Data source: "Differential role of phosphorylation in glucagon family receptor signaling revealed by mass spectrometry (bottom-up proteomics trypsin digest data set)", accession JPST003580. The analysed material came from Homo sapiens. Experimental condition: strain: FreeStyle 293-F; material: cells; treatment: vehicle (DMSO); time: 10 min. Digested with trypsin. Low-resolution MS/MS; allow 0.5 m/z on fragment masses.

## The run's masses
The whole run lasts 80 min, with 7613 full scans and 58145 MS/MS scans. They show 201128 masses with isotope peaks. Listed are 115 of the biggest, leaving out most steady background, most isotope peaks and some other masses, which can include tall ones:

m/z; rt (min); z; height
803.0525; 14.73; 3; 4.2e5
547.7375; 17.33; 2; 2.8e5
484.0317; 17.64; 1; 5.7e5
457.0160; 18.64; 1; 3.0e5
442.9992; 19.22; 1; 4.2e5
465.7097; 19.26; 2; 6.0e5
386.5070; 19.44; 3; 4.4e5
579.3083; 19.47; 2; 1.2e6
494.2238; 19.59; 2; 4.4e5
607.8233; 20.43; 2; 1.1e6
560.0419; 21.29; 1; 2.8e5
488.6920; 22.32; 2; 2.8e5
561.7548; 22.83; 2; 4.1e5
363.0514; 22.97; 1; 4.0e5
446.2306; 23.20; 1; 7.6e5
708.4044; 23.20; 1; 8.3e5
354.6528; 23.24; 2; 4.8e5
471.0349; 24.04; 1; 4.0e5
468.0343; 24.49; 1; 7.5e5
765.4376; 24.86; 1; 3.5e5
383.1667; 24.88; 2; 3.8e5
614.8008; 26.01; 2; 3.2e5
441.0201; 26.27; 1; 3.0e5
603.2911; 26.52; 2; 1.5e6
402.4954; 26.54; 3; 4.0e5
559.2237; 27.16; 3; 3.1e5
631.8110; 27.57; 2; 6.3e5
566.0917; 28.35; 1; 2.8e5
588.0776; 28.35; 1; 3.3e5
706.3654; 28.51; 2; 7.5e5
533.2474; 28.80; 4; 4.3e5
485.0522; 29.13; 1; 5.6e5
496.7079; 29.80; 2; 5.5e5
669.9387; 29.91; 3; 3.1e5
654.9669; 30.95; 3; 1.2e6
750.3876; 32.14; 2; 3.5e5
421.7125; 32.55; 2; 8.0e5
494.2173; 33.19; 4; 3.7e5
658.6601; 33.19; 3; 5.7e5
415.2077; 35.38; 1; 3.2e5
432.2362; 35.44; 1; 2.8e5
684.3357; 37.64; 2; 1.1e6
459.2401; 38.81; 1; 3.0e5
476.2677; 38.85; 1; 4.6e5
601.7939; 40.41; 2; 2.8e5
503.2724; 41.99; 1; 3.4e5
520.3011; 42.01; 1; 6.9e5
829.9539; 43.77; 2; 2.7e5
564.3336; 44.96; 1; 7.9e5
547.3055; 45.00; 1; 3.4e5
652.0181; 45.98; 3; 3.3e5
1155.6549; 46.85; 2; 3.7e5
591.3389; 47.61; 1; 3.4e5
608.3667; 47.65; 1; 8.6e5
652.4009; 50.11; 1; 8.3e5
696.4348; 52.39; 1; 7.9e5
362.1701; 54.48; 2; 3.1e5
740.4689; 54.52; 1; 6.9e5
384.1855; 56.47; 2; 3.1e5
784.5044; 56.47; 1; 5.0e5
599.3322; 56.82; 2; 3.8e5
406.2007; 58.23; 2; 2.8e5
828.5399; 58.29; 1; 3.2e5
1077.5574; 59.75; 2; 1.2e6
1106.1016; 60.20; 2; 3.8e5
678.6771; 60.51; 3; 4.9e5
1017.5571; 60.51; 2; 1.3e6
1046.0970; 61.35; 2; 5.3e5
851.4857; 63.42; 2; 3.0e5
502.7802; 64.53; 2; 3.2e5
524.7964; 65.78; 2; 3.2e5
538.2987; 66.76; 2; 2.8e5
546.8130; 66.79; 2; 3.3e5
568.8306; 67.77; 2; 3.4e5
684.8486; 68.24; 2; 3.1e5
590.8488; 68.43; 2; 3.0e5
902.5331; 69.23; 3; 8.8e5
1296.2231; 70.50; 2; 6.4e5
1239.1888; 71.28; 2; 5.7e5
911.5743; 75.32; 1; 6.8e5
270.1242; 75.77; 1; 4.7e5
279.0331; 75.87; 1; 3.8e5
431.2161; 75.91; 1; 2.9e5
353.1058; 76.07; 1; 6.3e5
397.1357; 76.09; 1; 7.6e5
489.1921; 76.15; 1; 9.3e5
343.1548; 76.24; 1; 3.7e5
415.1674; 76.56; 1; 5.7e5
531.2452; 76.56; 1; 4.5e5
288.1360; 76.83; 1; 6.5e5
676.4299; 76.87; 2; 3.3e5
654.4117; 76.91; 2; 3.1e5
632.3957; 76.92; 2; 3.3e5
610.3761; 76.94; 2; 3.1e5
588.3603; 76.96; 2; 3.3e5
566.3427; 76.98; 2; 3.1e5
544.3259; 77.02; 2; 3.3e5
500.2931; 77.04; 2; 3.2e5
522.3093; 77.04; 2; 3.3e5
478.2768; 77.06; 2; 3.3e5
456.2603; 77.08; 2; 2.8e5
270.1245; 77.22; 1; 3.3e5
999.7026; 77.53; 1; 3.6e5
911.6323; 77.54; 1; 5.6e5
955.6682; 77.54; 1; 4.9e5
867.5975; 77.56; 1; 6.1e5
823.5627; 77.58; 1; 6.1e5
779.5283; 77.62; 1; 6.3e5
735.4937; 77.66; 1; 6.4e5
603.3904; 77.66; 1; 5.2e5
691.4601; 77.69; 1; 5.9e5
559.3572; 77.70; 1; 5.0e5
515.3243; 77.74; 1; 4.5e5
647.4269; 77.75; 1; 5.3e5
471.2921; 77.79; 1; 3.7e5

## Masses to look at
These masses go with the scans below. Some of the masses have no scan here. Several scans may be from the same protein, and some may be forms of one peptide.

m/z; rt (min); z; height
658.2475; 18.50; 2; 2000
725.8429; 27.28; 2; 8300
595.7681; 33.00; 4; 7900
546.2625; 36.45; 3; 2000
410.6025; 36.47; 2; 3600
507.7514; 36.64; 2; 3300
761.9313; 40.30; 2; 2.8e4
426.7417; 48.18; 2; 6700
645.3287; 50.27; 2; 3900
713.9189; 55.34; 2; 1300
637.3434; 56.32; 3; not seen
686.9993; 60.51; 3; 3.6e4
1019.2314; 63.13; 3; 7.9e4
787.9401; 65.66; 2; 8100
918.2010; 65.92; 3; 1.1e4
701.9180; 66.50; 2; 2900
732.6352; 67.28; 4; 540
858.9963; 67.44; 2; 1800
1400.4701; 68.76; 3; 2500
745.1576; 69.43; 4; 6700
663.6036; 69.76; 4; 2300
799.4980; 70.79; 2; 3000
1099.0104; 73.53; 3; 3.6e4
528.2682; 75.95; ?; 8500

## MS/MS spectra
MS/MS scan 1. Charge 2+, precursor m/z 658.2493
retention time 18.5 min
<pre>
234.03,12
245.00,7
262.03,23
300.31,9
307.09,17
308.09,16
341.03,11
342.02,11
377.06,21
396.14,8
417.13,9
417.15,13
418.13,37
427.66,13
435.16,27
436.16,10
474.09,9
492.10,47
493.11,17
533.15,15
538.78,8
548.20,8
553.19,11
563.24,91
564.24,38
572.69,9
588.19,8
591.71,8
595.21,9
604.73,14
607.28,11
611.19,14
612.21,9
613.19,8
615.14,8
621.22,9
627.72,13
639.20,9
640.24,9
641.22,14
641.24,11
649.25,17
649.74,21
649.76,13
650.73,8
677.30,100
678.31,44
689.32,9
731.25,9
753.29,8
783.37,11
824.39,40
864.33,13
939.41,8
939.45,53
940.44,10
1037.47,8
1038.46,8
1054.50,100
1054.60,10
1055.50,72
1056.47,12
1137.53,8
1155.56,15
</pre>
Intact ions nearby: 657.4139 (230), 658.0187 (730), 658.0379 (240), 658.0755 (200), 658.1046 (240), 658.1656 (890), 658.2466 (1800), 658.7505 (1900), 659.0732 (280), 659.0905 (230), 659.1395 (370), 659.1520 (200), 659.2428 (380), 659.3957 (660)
Best hit: C[Carbamidomethyl]TDDFNGAQC[Carbamidomethyl]K, 0.99
Source protein: 26S proteasome regulatory subunit 6A (PSMC3, P17980)
Ions assigned:
a(2) 234.03
b(2)-NH3 245.00
b(2) 262.03
y(2) 307.09
b(3) 377.06
y(3)-H2O 417.15
y(3)-NH3 418.13
y(3) 435.16
y(3) iso1 436.16
b(4)-H2O 474.09
b(4) 492.10
b(4) iso1 493.11
y(5) 563.24
y(5) iso1 564.24
a(5) 611.19
b(5)-H2O 621.22
b(5) 639.20
precursor-H2O++ 649.25
y(6) 677.30
y(6) iso1 678.31
b(6) 753.29
y(7) 824.39
b(8)-NH3 864.33
y(8) 939.45
y(8) iso1 940.44
y(9)-NH3 1037.47
y(9) 1054.50
y(10)-H2O 1137.53
y(10) 1155.56

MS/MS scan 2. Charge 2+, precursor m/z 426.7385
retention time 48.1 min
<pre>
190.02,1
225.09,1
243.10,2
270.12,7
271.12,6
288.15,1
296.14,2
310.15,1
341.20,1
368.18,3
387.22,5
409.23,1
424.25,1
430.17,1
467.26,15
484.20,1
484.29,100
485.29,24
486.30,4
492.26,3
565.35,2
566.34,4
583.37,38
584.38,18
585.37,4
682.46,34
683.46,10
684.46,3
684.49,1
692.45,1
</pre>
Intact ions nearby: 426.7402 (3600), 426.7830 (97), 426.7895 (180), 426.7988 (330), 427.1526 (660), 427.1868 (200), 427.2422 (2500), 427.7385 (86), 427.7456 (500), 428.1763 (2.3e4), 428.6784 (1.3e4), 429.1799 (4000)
Best hit: APTVDPPR, 0.95
Source protein: INO80 complex subunit D (INO80D, Q53TQ3)
Ions assigned:
b(3) 270.12
y(4)-NH3 467.26
y(4) 484.29
y(4) iso1 485.29
y(5)-H2O 565.35
y(5)-NH3 566.34
y(5) 583.37
y(5) iso1 584.38

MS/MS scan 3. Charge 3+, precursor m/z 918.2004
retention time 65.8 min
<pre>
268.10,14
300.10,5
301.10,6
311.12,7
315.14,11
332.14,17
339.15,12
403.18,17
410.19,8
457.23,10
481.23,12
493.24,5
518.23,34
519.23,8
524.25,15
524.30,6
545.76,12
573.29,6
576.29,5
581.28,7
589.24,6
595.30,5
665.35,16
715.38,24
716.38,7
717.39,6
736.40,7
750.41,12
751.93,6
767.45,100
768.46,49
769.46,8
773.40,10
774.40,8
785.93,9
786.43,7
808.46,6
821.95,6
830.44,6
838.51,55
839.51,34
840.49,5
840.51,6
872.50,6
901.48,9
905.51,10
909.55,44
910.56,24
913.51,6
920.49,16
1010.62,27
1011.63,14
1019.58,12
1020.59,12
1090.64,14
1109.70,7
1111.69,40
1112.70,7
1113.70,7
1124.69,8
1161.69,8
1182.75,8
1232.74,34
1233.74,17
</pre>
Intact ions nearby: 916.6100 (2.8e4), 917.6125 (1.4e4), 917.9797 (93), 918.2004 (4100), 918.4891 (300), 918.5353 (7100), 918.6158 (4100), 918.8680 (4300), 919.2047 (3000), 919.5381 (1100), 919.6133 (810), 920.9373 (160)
Best hit: unassigned

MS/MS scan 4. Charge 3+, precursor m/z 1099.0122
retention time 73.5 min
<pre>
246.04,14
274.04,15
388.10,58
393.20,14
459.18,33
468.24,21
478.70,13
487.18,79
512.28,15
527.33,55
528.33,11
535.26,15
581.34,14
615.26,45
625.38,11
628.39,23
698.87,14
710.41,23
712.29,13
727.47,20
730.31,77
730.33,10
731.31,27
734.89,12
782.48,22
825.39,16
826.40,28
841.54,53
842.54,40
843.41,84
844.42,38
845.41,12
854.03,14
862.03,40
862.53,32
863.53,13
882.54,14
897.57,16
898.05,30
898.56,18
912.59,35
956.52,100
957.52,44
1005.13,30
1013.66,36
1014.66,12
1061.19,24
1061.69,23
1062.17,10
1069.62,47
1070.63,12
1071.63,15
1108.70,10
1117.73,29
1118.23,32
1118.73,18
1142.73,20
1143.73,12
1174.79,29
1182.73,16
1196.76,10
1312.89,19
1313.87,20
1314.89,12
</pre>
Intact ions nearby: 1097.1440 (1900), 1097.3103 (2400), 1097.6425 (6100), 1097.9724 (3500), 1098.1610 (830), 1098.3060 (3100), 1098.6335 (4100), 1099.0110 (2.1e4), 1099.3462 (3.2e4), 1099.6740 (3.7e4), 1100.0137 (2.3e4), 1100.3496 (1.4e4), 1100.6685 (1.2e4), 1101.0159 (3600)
Best hit: C[Carbamidomethyl]SGGC[Carbamidomethyl]GGGC[Carbamidomethyl]GGGC[Carbamidomethyl]GGGC[Carbamidomethyl]GGGC[Carbamidomethyl]GGC[Carbamidomethyl]GGGC[Carbamidomethyl]GSYTTC[Carbamidomethyl]R, 0.60
Source protein: Small cysteine and glycine repeat-containing protein 10 (SCYGR10, A0A286YEX9), if the peptide is right
Ions assigned:
b(20)++ 843.41
y(17)++ 862.03
y(9) 1061.19
b(26)-H2O++ 1108.70
b(26)++ 1117.73
y(10) 1118.23

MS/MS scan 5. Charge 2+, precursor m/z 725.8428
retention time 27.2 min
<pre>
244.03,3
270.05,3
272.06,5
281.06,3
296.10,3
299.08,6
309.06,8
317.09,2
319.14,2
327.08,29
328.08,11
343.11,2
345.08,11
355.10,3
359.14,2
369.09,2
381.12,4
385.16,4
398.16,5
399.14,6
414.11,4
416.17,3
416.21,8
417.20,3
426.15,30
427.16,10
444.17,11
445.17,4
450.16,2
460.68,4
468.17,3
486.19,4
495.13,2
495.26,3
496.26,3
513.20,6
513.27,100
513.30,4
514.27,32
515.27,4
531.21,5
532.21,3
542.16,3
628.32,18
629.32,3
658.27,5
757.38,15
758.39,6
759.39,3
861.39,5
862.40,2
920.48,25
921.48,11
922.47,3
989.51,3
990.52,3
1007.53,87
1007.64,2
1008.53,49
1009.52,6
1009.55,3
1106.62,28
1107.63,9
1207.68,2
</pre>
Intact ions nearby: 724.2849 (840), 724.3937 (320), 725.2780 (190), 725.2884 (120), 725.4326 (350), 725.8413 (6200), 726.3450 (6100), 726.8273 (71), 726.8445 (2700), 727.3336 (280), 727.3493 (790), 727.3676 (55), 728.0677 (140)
Best hit: GDATVSYEDPPTAK, 0.99
Source protein: RNA-binding protein EWS (EWSR1, Q01844)
Ions assigned:
b(3) 244.03
a(4) 317.09
y(3) 319.14
b(4)-H2O 327.08
b(4) 345.08
y(4)-H2O 398.16
y(4)-NH3 399.14
y(4) 416.21
y(4) iso1 417.20
b(5)-H2O 426.15
b(5)-H2O iso1 427.16
b(5) 444.17
b(5) iso1 445.17
y(8)++ 460.68
y(5) 513.27
b(6) 531.21
y(6) 628.32
y(6) iso1 629.32
y(7) 757.38
y(7) iso1 758.39
y(8) 920.48
y(8) iso1 921.48
y(9)-H2O 989.51
y(9) 1007.53
y(10) 1106.62
y(10) iso1 1107.63
y(11) 1207.68

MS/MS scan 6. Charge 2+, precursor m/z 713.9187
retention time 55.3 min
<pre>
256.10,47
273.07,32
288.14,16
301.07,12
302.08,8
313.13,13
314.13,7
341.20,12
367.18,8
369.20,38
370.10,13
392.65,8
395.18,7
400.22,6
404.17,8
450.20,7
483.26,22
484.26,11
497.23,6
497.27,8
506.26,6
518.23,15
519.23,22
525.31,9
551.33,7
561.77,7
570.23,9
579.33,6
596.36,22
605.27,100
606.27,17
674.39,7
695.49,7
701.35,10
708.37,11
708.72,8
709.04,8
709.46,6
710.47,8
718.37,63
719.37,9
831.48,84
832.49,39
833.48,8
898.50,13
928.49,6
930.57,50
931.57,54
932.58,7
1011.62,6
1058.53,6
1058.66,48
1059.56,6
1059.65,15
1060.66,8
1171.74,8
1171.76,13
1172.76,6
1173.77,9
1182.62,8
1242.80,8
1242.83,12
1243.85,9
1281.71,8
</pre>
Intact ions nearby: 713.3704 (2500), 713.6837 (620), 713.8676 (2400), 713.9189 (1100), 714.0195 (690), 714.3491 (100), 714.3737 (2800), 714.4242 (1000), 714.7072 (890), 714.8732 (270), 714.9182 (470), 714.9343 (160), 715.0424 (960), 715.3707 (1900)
Best hit: AIALQVLISNQEK, 0.99
Source protein: Importin-7 (IPO7, O95373)
Ions assigned:
b(3) 256.10
a(4) 341.20
b(4) 369.20
b(4) iso1 370.10
y(3) 404.17
b(5) 497.27
y(4) 518.23
b(6)-NH3 579.33
b(6) 596.36
y(5) 605.27
y(5) iso1 606.27
y(6)-NH3 701.35
b(7) 709.46
y(6) 718.37
y(6) iso1 719.37
y(7) 831.48
y(7) iso1 832.49
y(8) 930.57
y(9) 1058.66
y(9) iso1 1059.56
y(10) 1171.76
y(10) iso1 1172.76
y(11) 1242.83
y(11) iso1 1243.85

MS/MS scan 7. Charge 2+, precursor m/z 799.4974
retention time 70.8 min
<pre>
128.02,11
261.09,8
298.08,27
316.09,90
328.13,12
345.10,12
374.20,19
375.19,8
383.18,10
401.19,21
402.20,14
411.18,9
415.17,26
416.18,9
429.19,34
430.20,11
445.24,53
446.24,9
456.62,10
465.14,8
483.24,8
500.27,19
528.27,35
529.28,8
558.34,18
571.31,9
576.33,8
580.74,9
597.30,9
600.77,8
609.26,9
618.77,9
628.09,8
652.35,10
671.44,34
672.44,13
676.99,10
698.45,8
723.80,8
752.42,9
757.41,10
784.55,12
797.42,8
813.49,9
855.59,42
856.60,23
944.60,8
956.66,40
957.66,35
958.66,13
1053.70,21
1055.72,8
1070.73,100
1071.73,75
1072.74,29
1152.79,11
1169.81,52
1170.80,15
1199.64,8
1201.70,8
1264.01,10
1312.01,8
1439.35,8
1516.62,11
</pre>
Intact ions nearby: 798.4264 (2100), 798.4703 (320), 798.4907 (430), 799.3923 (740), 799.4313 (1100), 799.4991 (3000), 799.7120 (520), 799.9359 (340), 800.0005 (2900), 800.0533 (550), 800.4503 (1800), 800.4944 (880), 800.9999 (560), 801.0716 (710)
Best hit: LSDLVNTAILIALNK, 0.99
Source protein: Nuclear pore complex protein Nup133 (NUP133, Q8WUM0)
Ions assigned:
y(2) 261.09
b(3)-H2O 298.08
b(3) 316.09
y(3) 374.20
a(4) 401.19
b(4)-H2O 411.18
b(4) 429.19
b(4) iso1 430.20
y(4) 445.24
y(4) iso1 446.24
a(5) 500.27
b(5) 528.27
b(5) iso1 529.28
y(5) 558.34
y(11)-H2O++ 576.33
y(6) 671.44
y(6) iso1 672.44
y(7) 784.55
b(8)-NH3 797.42
y(8) 855.59
y(8) iso1 856.60
y(9) 956.66
y(10)-NH3 1053.70
y(10) 1070.73
y(10) iso1 1071.73
y(11) 1169.81
y(11) iso1 1170.80

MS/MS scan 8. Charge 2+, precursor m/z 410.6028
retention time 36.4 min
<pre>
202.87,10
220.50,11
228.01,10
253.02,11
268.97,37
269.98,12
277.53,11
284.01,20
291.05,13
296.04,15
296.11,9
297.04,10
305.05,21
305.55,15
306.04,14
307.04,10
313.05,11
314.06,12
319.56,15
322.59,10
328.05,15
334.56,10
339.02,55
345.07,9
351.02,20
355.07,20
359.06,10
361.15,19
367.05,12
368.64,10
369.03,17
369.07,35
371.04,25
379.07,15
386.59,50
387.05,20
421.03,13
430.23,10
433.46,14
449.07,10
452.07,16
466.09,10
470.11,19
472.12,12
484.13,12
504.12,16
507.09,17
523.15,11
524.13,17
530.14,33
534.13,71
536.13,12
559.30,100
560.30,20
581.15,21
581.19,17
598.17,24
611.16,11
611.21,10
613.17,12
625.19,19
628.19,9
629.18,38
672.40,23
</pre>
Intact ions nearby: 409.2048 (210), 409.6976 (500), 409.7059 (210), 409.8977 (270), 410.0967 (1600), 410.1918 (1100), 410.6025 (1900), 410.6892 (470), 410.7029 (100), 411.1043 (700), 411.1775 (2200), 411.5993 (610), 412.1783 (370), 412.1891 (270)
Best hit: no confident match

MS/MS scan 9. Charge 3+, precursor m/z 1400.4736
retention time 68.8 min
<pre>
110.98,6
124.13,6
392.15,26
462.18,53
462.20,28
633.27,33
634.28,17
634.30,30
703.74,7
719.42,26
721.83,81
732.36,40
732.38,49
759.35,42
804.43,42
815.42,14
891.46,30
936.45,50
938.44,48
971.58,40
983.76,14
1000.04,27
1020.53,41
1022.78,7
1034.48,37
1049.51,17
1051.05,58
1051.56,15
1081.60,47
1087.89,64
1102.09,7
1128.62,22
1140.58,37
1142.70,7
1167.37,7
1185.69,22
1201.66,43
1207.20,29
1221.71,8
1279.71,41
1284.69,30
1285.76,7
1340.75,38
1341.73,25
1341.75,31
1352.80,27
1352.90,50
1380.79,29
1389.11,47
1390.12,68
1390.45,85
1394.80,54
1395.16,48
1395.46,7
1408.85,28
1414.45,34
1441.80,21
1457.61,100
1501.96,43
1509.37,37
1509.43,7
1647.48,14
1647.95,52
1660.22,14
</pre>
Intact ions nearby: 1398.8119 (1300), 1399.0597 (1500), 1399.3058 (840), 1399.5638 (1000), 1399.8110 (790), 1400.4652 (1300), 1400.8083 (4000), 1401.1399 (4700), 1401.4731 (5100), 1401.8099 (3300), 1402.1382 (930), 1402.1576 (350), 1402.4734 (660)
Best hit: RLGSLLPVLSPTSLPSPLPATLETPVPAFLKNQEFLQAR as its M+1 isotope, 0.15 / RLGSLLPVLSPTSLPSPLPATLETPVPAFLKN[Deamidated]QEFLQAR, 0.10 / PAAVRPPAAAAAKPVATKPEVPRPQAAKPAATKPATTKPM[Oxidation]VK as its M+1 isotope, 0.05
Source protein: Nestin (NES, P48681), if the peptide is right
Ions assigned (best match):
b(7)-H2O 719.42
y(7) 891.46
y(28)+++ 1022.78
y(18)++ 1051.05
y(19)++ 1102.09
y(21)++ 1185.69

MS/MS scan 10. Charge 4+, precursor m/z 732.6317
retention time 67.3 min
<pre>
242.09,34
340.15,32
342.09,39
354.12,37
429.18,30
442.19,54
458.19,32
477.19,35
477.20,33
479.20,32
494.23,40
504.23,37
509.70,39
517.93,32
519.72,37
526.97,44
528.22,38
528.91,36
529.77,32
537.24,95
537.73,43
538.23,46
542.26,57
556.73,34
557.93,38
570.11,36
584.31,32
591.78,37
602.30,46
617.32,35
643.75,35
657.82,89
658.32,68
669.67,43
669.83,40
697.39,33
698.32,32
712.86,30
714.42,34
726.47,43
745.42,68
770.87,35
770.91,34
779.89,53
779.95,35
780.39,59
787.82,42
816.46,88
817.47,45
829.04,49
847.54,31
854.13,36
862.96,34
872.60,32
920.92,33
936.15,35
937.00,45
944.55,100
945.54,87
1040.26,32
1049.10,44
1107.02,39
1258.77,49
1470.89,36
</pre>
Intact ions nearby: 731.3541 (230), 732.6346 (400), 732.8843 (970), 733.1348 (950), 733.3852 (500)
Best hit: [Carbamidomethyl]-RKLDGETTDLQDQIAELQAQIDELK, 0.70
Source protein: Myosin-10 (MYH10, P35580), if the peptide is right
Ions assigned:
b(2) 342.09
b(7)++ 429.18
y(4) 504.23
b(9)++ 537.24
b(14)+++ 557.93
y(5) 617.32
b(11)++ 657.82
y(6) 745.42
y(7) 816.46
y(7) iso1 817.47
b(16)++ 936.15
y(8) 944.55

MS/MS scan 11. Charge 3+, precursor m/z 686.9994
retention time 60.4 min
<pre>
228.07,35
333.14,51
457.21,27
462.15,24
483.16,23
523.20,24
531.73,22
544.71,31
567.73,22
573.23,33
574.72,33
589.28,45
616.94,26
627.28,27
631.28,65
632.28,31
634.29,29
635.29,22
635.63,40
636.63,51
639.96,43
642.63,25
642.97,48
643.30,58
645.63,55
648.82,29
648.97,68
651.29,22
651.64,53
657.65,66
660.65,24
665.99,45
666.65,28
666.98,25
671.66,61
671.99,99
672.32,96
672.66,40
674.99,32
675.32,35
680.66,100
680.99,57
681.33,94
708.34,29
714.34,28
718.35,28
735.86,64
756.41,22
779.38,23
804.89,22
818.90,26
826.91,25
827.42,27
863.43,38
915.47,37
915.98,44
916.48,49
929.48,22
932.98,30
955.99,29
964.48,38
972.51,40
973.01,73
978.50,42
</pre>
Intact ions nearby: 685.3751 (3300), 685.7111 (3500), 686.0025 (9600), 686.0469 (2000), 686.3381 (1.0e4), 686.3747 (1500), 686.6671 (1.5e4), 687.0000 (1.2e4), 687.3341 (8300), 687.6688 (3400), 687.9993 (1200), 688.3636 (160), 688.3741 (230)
Best hit: unassigned

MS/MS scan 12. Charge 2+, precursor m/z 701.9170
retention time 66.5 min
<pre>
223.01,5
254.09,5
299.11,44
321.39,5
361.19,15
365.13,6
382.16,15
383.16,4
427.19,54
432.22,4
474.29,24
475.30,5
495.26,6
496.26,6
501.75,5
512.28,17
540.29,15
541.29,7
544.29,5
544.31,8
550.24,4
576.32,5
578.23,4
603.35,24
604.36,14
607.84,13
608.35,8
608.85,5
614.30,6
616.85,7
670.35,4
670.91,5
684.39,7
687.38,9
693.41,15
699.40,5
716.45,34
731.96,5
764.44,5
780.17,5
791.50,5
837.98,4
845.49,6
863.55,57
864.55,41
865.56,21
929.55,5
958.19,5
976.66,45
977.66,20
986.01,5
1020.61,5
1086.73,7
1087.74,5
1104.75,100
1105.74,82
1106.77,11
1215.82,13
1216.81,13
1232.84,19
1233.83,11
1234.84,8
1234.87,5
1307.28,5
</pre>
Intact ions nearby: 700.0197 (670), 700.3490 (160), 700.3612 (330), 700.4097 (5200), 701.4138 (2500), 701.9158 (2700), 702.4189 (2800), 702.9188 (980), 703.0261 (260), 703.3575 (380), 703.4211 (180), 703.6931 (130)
Best hit: [Carbamidomethyl]-LQQIFIELTLK, 0.80
Source protein: Unconventional myosin-Ib (MYO1B, O43795) (or a close relative), if the peptide is right
Ions assigned:
b(2) 299.11
y(3) 361.19
b(3) 427.19
y(7)++ 432.22
y(4) 474.29
y(4) iso1 475.30
a(4) 512.28
b(4) 540.29
b(4) iso1 541.29
y(5) 603.35
y(10)-H2O++ 607.84
y(10)++ 616.85
b(5)-NH3 670.35
b(5) 687.38
y(6)-NH3 699.40
y(6) 716.45
y(7)-H2O 845.49
y(7) 863.55
b(7) 929.55
y(8) 976.66
y(8) iso1 977.66
y(9)-H2O 1086.73
y(9)-H2O iso1 1087.74
y(9) 1104.75
y(9) iso1 1105.74
y(10) 1232.84
y(10) iso1 1233.83

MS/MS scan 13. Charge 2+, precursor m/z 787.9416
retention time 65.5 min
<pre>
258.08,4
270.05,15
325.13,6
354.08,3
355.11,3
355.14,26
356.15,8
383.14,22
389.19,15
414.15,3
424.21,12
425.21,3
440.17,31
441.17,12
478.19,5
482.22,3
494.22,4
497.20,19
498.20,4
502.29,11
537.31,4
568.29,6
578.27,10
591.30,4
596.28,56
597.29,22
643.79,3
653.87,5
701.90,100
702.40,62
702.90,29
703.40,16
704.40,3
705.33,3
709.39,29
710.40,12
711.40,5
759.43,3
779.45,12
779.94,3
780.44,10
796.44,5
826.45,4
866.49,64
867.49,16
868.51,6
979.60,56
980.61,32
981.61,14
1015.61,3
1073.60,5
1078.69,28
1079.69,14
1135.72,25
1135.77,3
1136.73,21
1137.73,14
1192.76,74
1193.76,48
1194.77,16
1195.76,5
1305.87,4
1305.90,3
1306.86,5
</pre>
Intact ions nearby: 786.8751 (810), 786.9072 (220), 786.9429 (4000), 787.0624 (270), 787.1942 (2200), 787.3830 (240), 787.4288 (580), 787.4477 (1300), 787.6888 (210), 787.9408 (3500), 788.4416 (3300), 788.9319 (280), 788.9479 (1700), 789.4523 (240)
Best hit: GDPLGGVISNYLLEK, 0.99
Source protein: Unconventional myosin-Ib (MYO1B, O43795)
Ions assigned:
y(2)-H2O 258.08
b(3) 270.05
a(4) 355.14
b(4) 383.14
y(3) 389.19
b(5) 440.17
b(5) iso1 441.17
b(6) 497.20
b(6) iso1 498.20
y(4) 502.29
b(7)-H2O 578.27
b(7) 596.28
b(7) iso1 597.29
y(13)++ 701.90
b(8) 709.39
b(8) iso1 710.40
y(14)++ 759.43
y(6) 779.45
b(9) 796.44
y(7) 866.49
y(7) iso1 867.49
y(8) 979.60
y(8) iso1 980.61
b(11) 1073.60
y(9) 1078.69
y(9) iso1 1079.69
y(10) 1135.72
y(11) 1192.76
y(11) iso1 1193.76
y(12) 1305.87

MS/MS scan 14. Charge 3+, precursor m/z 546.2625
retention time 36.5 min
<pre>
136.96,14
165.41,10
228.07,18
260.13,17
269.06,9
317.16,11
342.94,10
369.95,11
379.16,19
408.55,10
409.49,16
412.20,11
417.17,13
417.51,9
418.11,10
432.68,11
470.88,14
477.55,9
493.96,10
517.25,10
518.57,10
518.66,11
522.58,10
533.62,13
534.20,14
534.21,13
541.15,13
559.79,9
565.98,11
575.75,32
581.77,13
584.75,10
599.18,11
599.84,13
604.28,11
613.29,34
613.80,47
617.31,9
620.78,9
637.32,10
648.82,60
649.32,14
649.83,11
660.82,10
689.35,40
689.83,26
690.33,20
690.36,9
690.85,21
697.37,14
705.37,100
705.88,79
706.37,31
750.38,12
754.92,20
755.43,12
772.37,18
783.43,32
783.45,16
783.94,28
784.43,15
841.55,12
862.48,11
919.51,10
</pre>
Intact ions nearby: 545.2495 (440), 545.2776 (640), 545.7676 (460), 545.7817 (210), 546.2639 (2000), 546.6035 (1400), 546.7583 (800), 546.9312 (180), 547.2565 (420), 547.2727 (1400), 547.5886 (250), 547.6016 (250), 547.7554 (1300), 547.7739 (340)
Best hit: unassigned

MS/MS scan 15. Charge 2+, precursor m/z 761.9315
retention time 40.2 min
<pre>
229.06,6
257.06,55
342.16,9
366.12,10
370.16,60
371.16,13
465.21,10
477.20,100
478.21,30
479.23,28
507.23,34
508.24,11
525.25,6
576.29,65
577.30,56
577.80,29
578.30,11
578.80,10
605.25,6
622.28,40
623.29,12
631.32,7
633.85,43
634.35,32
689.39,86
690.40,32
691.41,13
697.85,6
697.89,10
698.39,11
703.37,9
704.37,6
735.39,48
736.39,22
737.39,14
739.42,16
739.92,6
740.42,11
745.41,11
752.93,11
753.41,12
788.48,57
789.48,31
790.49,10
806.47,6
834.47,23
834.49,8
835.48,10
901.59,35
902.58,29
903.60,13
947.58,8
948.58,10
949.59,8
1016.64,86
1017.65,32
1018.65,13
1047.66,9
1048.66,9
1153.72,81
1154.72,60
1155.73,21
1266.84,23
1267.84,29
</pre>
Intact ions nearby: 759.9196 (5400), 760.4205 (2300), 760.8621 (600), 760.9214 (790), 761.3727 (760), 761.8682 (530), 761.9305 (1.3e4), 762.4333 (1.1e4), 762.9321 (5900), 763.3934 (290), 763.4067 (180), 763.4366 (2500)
Best hit: [Carbamidomethyl]-AKIHDIVLVGGSTR, 0.90
Source protein: Heat shock 70 kDa protein 1-like (HSPA1L, P34931)
Ions assigned:
a(2) 229.06
b(2) 257.06
a(3) 342.16
b(3) 370.16
b(3) iso1 371.16
y(5) 477.20
y(5) iso1 478.21
b(4) 507.23
b(4) iso1 508.24
y(6) 576.29
y(11)++ 577.80
b(5)-NH3 605.25
b(5) 622.28
b(5) iso1 623.29
y(12)++ 633.85
y(7) 689.39
y(7) iso1 690.40
y(13)++ 698.39
b(6) 735.39
b(6) iso1 736.39
precursor-H2O++ 752.93
y(8) 788.48
y(8) iso1 789.48
a(7) 806.47
b(7) 834.47
y(9) 901.59
b(8) 947.58
y(10) 1016.64
y(10) iso1 1017.65
y(11) 1153.72
y(11) iso1 1154.72
y(12) 1266.84

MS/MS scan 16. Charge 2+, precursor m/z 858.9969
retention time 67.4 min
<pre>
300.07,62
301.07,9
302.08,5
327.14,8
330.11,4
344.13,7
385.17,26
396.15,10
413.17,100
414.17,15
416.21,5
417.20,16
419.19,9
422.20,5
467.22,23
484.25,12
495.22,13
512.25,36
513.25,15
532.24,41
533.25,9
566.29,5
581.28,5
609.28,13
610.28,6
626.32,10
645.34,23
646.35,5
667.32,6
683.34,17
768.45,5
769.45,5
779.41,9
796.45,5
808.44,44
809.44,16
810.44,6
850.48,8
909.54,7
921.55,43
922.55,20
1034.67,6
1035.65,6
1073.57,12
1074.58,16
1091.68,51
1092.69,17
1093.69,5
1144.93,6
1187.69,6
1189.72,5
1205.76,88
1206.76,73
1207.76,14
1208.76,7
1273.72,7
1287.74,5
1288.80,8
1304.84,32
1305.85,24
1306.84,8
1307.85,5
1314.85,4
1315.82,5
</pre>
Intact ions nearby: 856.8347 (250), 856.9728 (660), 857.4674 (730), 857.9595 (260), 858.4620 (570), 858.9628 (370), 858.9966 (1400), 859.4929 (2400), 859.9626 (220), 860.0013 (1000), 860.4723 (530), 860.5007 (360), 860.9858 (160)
Best hit: no peptide assigned

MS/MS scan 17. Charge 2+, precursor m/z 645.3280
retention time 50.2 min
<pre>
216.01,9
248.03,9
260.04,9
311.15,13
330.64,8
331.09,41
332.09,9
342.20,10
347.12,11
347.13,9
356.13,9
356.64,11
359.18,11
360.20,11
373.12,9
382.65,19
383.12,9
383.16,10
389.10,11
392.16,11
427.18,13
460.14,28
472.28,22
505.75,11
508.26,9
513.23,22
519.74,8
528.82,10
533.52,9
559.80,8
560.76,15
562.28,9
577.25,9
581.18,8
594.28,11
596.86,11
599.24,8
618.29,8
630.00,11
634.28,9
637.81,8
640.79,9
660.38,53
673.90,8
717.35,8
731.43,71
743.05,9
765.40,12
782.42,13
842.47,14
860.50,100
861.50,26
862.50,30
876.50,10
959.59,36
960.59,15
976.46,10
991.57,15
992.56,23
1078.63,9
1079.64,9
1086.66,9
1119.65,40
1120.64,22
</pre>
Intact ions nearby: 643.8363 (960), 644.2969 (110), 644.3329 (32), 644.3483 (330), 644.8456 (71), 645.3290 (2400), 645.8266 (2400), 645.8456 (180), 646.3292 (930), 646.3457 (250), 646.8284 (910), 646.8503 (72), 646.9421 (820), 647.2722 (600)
Best hit: AVC[Carbamidomethyl]VEAGMIALR, 0.95
Source protein: 26S proteasome regulatory subunit 6A (PSMC3, P17980)
Ions assigned:
b(3) 331.09
y(3)-NH3 342.20
y(3) 359.18
y(4) 472.28
y(6) 660.38
y(7) 731.43
y(8)-H2O 842.47
y(8) 860.50
y(8) iso1 861.50
y(9) 959.59
y(9) iso1 960.59
y(10) 1119.65
y(10) iso1 1120.64

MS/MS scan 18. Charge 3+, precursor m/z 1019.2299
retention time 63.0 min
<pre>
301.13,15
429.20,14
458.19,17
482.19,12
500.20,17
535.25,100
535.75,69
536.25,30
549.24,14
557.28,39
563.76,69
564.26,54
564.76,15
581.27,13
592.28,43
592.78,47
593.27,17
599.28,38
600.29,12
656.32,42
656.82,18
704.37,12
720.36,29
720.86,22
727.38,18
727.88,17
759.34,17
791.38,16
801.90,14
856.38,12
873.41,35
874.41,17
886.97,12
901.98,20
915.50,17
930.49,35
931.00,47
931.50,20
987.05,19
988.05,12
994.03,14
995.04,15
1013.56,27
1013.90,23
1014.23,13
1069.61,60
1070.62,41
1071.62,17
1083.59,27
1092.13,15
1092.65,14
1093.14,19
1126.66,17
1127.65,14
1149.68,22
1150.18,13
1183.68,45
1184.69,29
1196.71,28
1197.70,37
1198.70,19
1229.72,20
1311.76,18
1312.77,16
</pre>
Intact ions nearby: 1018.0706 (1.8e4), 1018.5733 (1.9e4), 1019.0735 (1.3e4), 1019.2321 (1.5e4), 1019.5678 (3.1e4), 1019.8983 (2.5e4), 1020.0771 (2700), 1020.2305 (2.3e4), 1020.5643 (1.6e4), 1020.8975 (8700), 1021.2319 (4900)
Best hit: unidentified

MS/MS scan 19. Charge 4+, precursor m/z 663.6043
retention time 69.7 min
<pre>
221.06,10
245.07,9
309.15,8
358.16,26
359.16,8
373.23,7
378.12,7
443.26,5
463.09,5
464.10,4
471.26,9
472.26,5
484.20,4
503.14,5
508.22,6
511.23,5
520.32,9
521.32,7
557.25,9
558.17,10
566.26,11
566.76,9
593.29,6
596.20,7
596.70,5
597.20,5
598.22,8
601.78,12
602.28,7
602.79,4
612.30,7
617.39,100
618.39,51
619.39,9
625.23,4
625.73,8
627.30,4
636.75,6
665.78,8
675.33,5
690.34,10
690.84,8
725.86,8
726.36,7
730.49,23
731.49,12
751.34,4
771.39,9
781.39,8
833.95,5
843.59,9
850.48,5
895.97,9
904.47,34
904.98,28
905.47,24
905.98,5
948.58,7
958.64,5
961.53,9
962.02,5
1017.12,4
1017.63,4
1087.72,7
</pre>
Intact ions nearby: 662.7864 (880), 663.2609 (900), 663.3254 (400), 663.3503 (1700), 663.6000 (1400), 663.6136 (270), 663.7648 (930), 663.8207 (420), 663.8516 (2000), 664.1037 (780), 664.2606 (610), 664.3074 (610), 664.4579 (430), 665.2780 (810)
Best hit: TFEQLHSTIGHQ[Deamidated]ALEDILPFLLK, 0.30 / TFEQ[Deamidated]LHSTIGHQALEDILPFLLK, 0.30 / TFEQLHSTIGHQALEDILPFLLK as its M+1 isotope, 0.15
Source protein: Stalled ribosome sensor GCN1 (GCN1, Q92616), if the peptide is right
Ions assigned (best match):
a(2) 221.06
y(3) 373.23
b(3) 378.12
y(4) 520.32
b(5)-NH3 602.28
y(5) 617.39
y(5) iso1 618.39
b(12)++ 690.84
b(13)++ 726.36
y(6) 730.49
y(6) iso1 731.49
y(7) 843.59
b(16)-H2O++ or y(16)-H2O++ 895.97
b(16)++ or y(16)++ 904.98
y(17)++ 948.58
y(8) 958.64
b(17)++ 961.53
y(18)++ 1017.12
y(9) 1087.72

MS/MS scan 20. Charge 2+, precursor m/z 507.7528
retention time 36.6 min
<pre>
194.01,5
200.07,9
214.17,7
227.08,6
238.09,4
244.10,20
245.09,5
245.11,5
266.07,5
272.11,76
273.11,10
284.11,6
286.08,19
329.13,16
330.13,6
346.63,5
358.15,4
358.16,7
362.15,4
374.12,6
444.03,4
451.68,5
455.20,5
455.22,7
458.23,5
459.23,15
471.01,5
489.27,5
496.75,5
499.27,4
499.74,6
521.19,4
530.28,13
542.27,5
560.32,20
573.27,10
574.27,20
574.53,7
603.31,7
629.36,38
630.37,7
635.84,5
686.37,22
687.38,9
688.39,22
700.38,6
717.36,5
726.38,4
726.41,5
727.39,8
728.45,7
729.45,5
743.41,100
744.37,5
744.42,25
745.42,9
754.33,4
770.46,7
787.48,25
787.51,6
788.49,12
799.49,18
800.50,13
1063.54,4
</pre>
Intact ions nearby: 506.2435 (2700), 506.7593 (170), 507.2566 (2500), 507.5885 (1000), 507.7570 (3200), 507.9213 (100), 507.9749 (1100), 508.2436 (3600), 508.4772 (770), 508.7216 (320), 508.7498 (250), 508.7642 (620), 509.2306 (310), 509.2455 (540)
Best hit: unknown

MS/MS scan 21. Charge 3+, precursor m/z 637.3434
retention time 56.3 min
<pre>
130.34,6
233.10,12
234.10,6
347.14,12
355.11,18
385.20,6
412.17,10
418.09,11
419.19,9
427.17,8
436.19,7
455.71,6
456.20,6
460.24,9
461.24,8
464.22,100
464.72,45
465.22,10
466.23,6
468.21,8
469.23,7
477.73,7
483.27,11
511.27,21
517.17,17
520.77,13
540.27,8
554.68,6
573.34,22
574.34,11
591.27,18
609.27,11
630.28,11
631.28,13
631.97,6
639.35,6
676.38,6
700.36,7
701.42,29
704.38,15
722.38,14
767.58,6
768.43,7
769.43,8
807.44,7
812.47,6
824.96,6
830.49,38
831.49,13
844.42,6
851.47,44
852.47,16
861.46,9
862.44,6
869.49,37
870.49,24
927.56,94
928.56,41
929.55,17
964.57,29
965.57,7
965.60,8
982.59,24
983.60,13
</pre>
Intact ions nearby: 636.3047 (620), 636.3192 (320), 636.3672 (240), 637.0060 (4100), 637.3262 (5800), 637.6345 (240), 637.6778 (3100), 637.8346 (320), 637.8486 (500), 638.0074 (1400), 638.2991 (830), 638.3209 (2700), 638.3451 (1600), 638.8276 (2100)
Best hit: FLLHQETLPEQLLAEK as its M+1 isotope, 0.90
Source protein: Nuclear pore complex protein Nup133 (NUP133, Q8WUM0)
Ions assigned:
a(2) 233.10
y(3) 347.14
y(4) 460.24
y(8)++ 464.22
b(4) 511.27
y(9)++ 520.77
b(9)++ 540.27
y(5) 573.34
y(5) iso1 574.34
precursor-H2O+++ 631.28
b(5) 639.35
y(12)++ 700.36
y(6) 701.42
y(7)-H2O 812.47
y(14)++ 824.96
y(7) 830.49
y(7) iso1 831.49
b(7)-H2O 851.47
b(7) 869.49
b(7) iso1 870.49
y(8) 927.56
y(8) iso1 928.56
b(8)-H2O 964.57
b(8) 982.59
b(8) iso1 983.60

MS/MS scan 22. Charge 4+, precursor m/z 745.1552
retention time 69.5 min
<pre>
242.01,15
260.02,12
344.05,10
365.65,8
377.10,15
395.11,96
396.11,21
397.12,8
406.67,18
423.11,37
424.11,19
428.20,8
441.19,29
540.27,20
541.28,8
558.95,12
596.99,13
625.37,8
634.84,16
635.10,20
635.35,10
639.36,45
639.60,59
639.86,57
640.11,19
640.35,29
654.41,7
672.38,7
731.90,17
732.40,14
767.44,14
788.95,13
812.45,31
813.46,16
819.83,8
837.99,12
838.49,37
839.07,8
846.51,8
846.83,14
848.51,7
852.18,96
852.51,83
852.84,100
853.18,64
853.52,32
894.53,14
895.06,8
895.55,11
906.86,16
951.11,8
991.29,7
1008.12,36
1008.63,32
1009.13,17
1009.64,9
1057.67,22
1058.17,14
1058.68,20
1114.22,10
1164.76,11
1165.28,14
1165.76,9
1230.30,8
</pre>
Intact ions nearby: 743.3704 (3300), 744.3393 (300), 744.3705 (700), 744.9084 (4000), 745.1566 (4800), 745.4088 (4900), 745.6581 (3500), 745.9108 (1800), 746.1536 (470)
Best hit: DSGYPETLVNLIVLSQHLGKPPEVTNR as its M+1 isotope, 0.85
Source protein: Coatomer subunit epsilon (COPE, O14579)
Ions assigned:
b(3)-H2O 242.01
b(3) 260.02
y(7)++ 406.67
b(4) 423.11
y(16)+++ 596.99
y(18)+++ 672.38
y(13)++ 731.90
y(7) 812.45
y(7) iso1 813.46
y(22)+++ 819.83
y(15)++ 837.99
y(23)+++ 852.18
y(16)++ 894.53
y(24)+++ 906.86
y(17)++ 951.11
y(18)++ 1008.12
y(19)++ 1057.67
y(20)++ 1114.22
y(21)++ 1164.76

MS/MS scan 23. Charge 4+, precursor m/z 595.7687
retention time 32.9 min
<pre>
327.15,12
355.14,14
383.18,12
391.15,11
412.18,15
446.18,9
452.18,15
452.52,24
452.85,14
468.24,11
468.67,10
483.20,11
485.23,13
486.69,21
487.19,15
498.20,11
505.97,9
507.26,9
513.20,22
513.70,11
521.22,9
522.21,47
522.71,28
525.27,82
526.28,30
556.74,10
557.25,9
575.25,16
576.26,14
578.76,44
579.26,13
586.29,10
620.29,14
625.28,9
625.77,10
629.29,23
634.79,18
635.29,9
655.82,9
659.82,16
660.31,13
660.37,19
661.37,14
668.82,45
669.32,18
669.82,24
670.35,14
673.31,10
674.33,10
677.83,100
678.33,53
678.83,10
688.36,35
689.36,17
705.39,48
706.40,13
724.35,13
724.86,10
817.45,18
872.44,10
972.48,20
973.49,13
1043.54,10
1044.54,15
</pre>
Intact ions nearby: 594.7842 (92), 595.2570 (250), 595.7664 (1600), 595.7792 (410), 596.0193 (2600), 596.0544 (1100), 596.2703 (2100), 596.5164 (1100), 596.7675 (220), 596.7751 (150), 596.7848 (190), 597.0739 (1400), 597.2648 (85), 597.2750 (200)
Best hit: unknown

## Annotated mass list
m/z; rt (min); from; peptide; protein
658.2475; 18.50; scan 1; C[Carbamidomethyl]TDDFNGAQC[Carbamidomethyl]K; PSMC3
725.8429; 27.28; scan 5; GDATVSYEDPPTAK; EWSR1
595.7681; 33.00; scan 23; unlabelled; -
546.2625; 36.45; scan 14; unlabelled; -
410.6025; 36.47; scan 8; unlabelled; -
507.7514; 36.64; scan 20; unlabelled; -
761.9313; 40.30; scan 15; [Carbamidomethyl]-AKIHDIVLVGGSTR; HSPA1L
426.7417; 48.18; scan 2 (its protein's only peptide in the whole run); APTVDPPR; INO80D (rests on one peptide)
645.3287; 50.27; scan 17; AVC[Carbamidomethyl]VEAGMIALR; PSMC3
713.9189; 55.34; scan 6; AIALQVLISNQEK; IPO7
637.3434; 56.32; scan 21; FLLHQETLPEQLLAEK as its M+1 isotope; NUP133
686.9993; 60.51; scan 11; unlabelled; -
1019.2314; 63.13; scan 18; unlabelled; -
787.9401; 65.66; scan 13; GDPLGGVISNYLLEK; MYO1B
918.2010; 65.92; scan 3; unlabelled; -
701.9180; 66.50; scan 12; [Carbamidomethyl]-LQQIFIELTLK (uncertain); MYO1B (or a close relative), if the peptide is right
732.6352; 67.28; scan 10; [Carbamidomethyl]-RKLDGETTDLQDQIAELQAQIDELK (uncertain); MYH10, if the peptide is right
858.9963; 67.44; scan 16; unlabelled; -
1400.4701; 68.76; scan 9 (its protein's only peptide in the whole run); RLGSLLPVLSPTSLPSPLPATLETPVPAFLKNQEFLQAR as its M+1 isotope (only a guess); NES, if the peptide is right (rests on one peptide)
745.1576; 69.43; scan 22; DSGYPETLVNLIVLSQHLGKPPEVTNR as its M+1 isotope; COPE
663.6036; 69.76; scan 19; TFEQLHSTIGHQ[Deamidated]ALEDILPFLLK (only a guess); GCN1, if the peptide is right
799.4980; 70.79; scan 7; LSDLVNTAILIALNK; NUP133
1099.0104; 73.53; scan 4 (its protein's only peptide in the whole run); C[Carbamidomethyl]SGGC[Carbamidomethyl]GGGC[Carbamidomethyl]GGGC[Carbamidomethyl]GGGC[Carbamidomethyl]GGGC[Carbamidomethyl]GGC[Carbamidomethyl]GGGC[Carbamidomethyl]GSYTTC[Carbamidomethyl]R (uncertain); SCYGR10, if the peptide is right (rests on one peptide)
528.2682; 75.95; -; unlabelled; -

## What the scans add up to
- Scans 1 and 17: 2 peptides of 26S proteasome regulatory subunit 6A (PSMC3, P17980). These scans cover residues 387-409 of its 439 residues.
- Scans 7 and 21: 2 peptides of Nuclear pore complex protein Nup133 (NUP133, Q8WUM0). These scans cover residues 660-674 and 1001-1016 of its 1156 residues.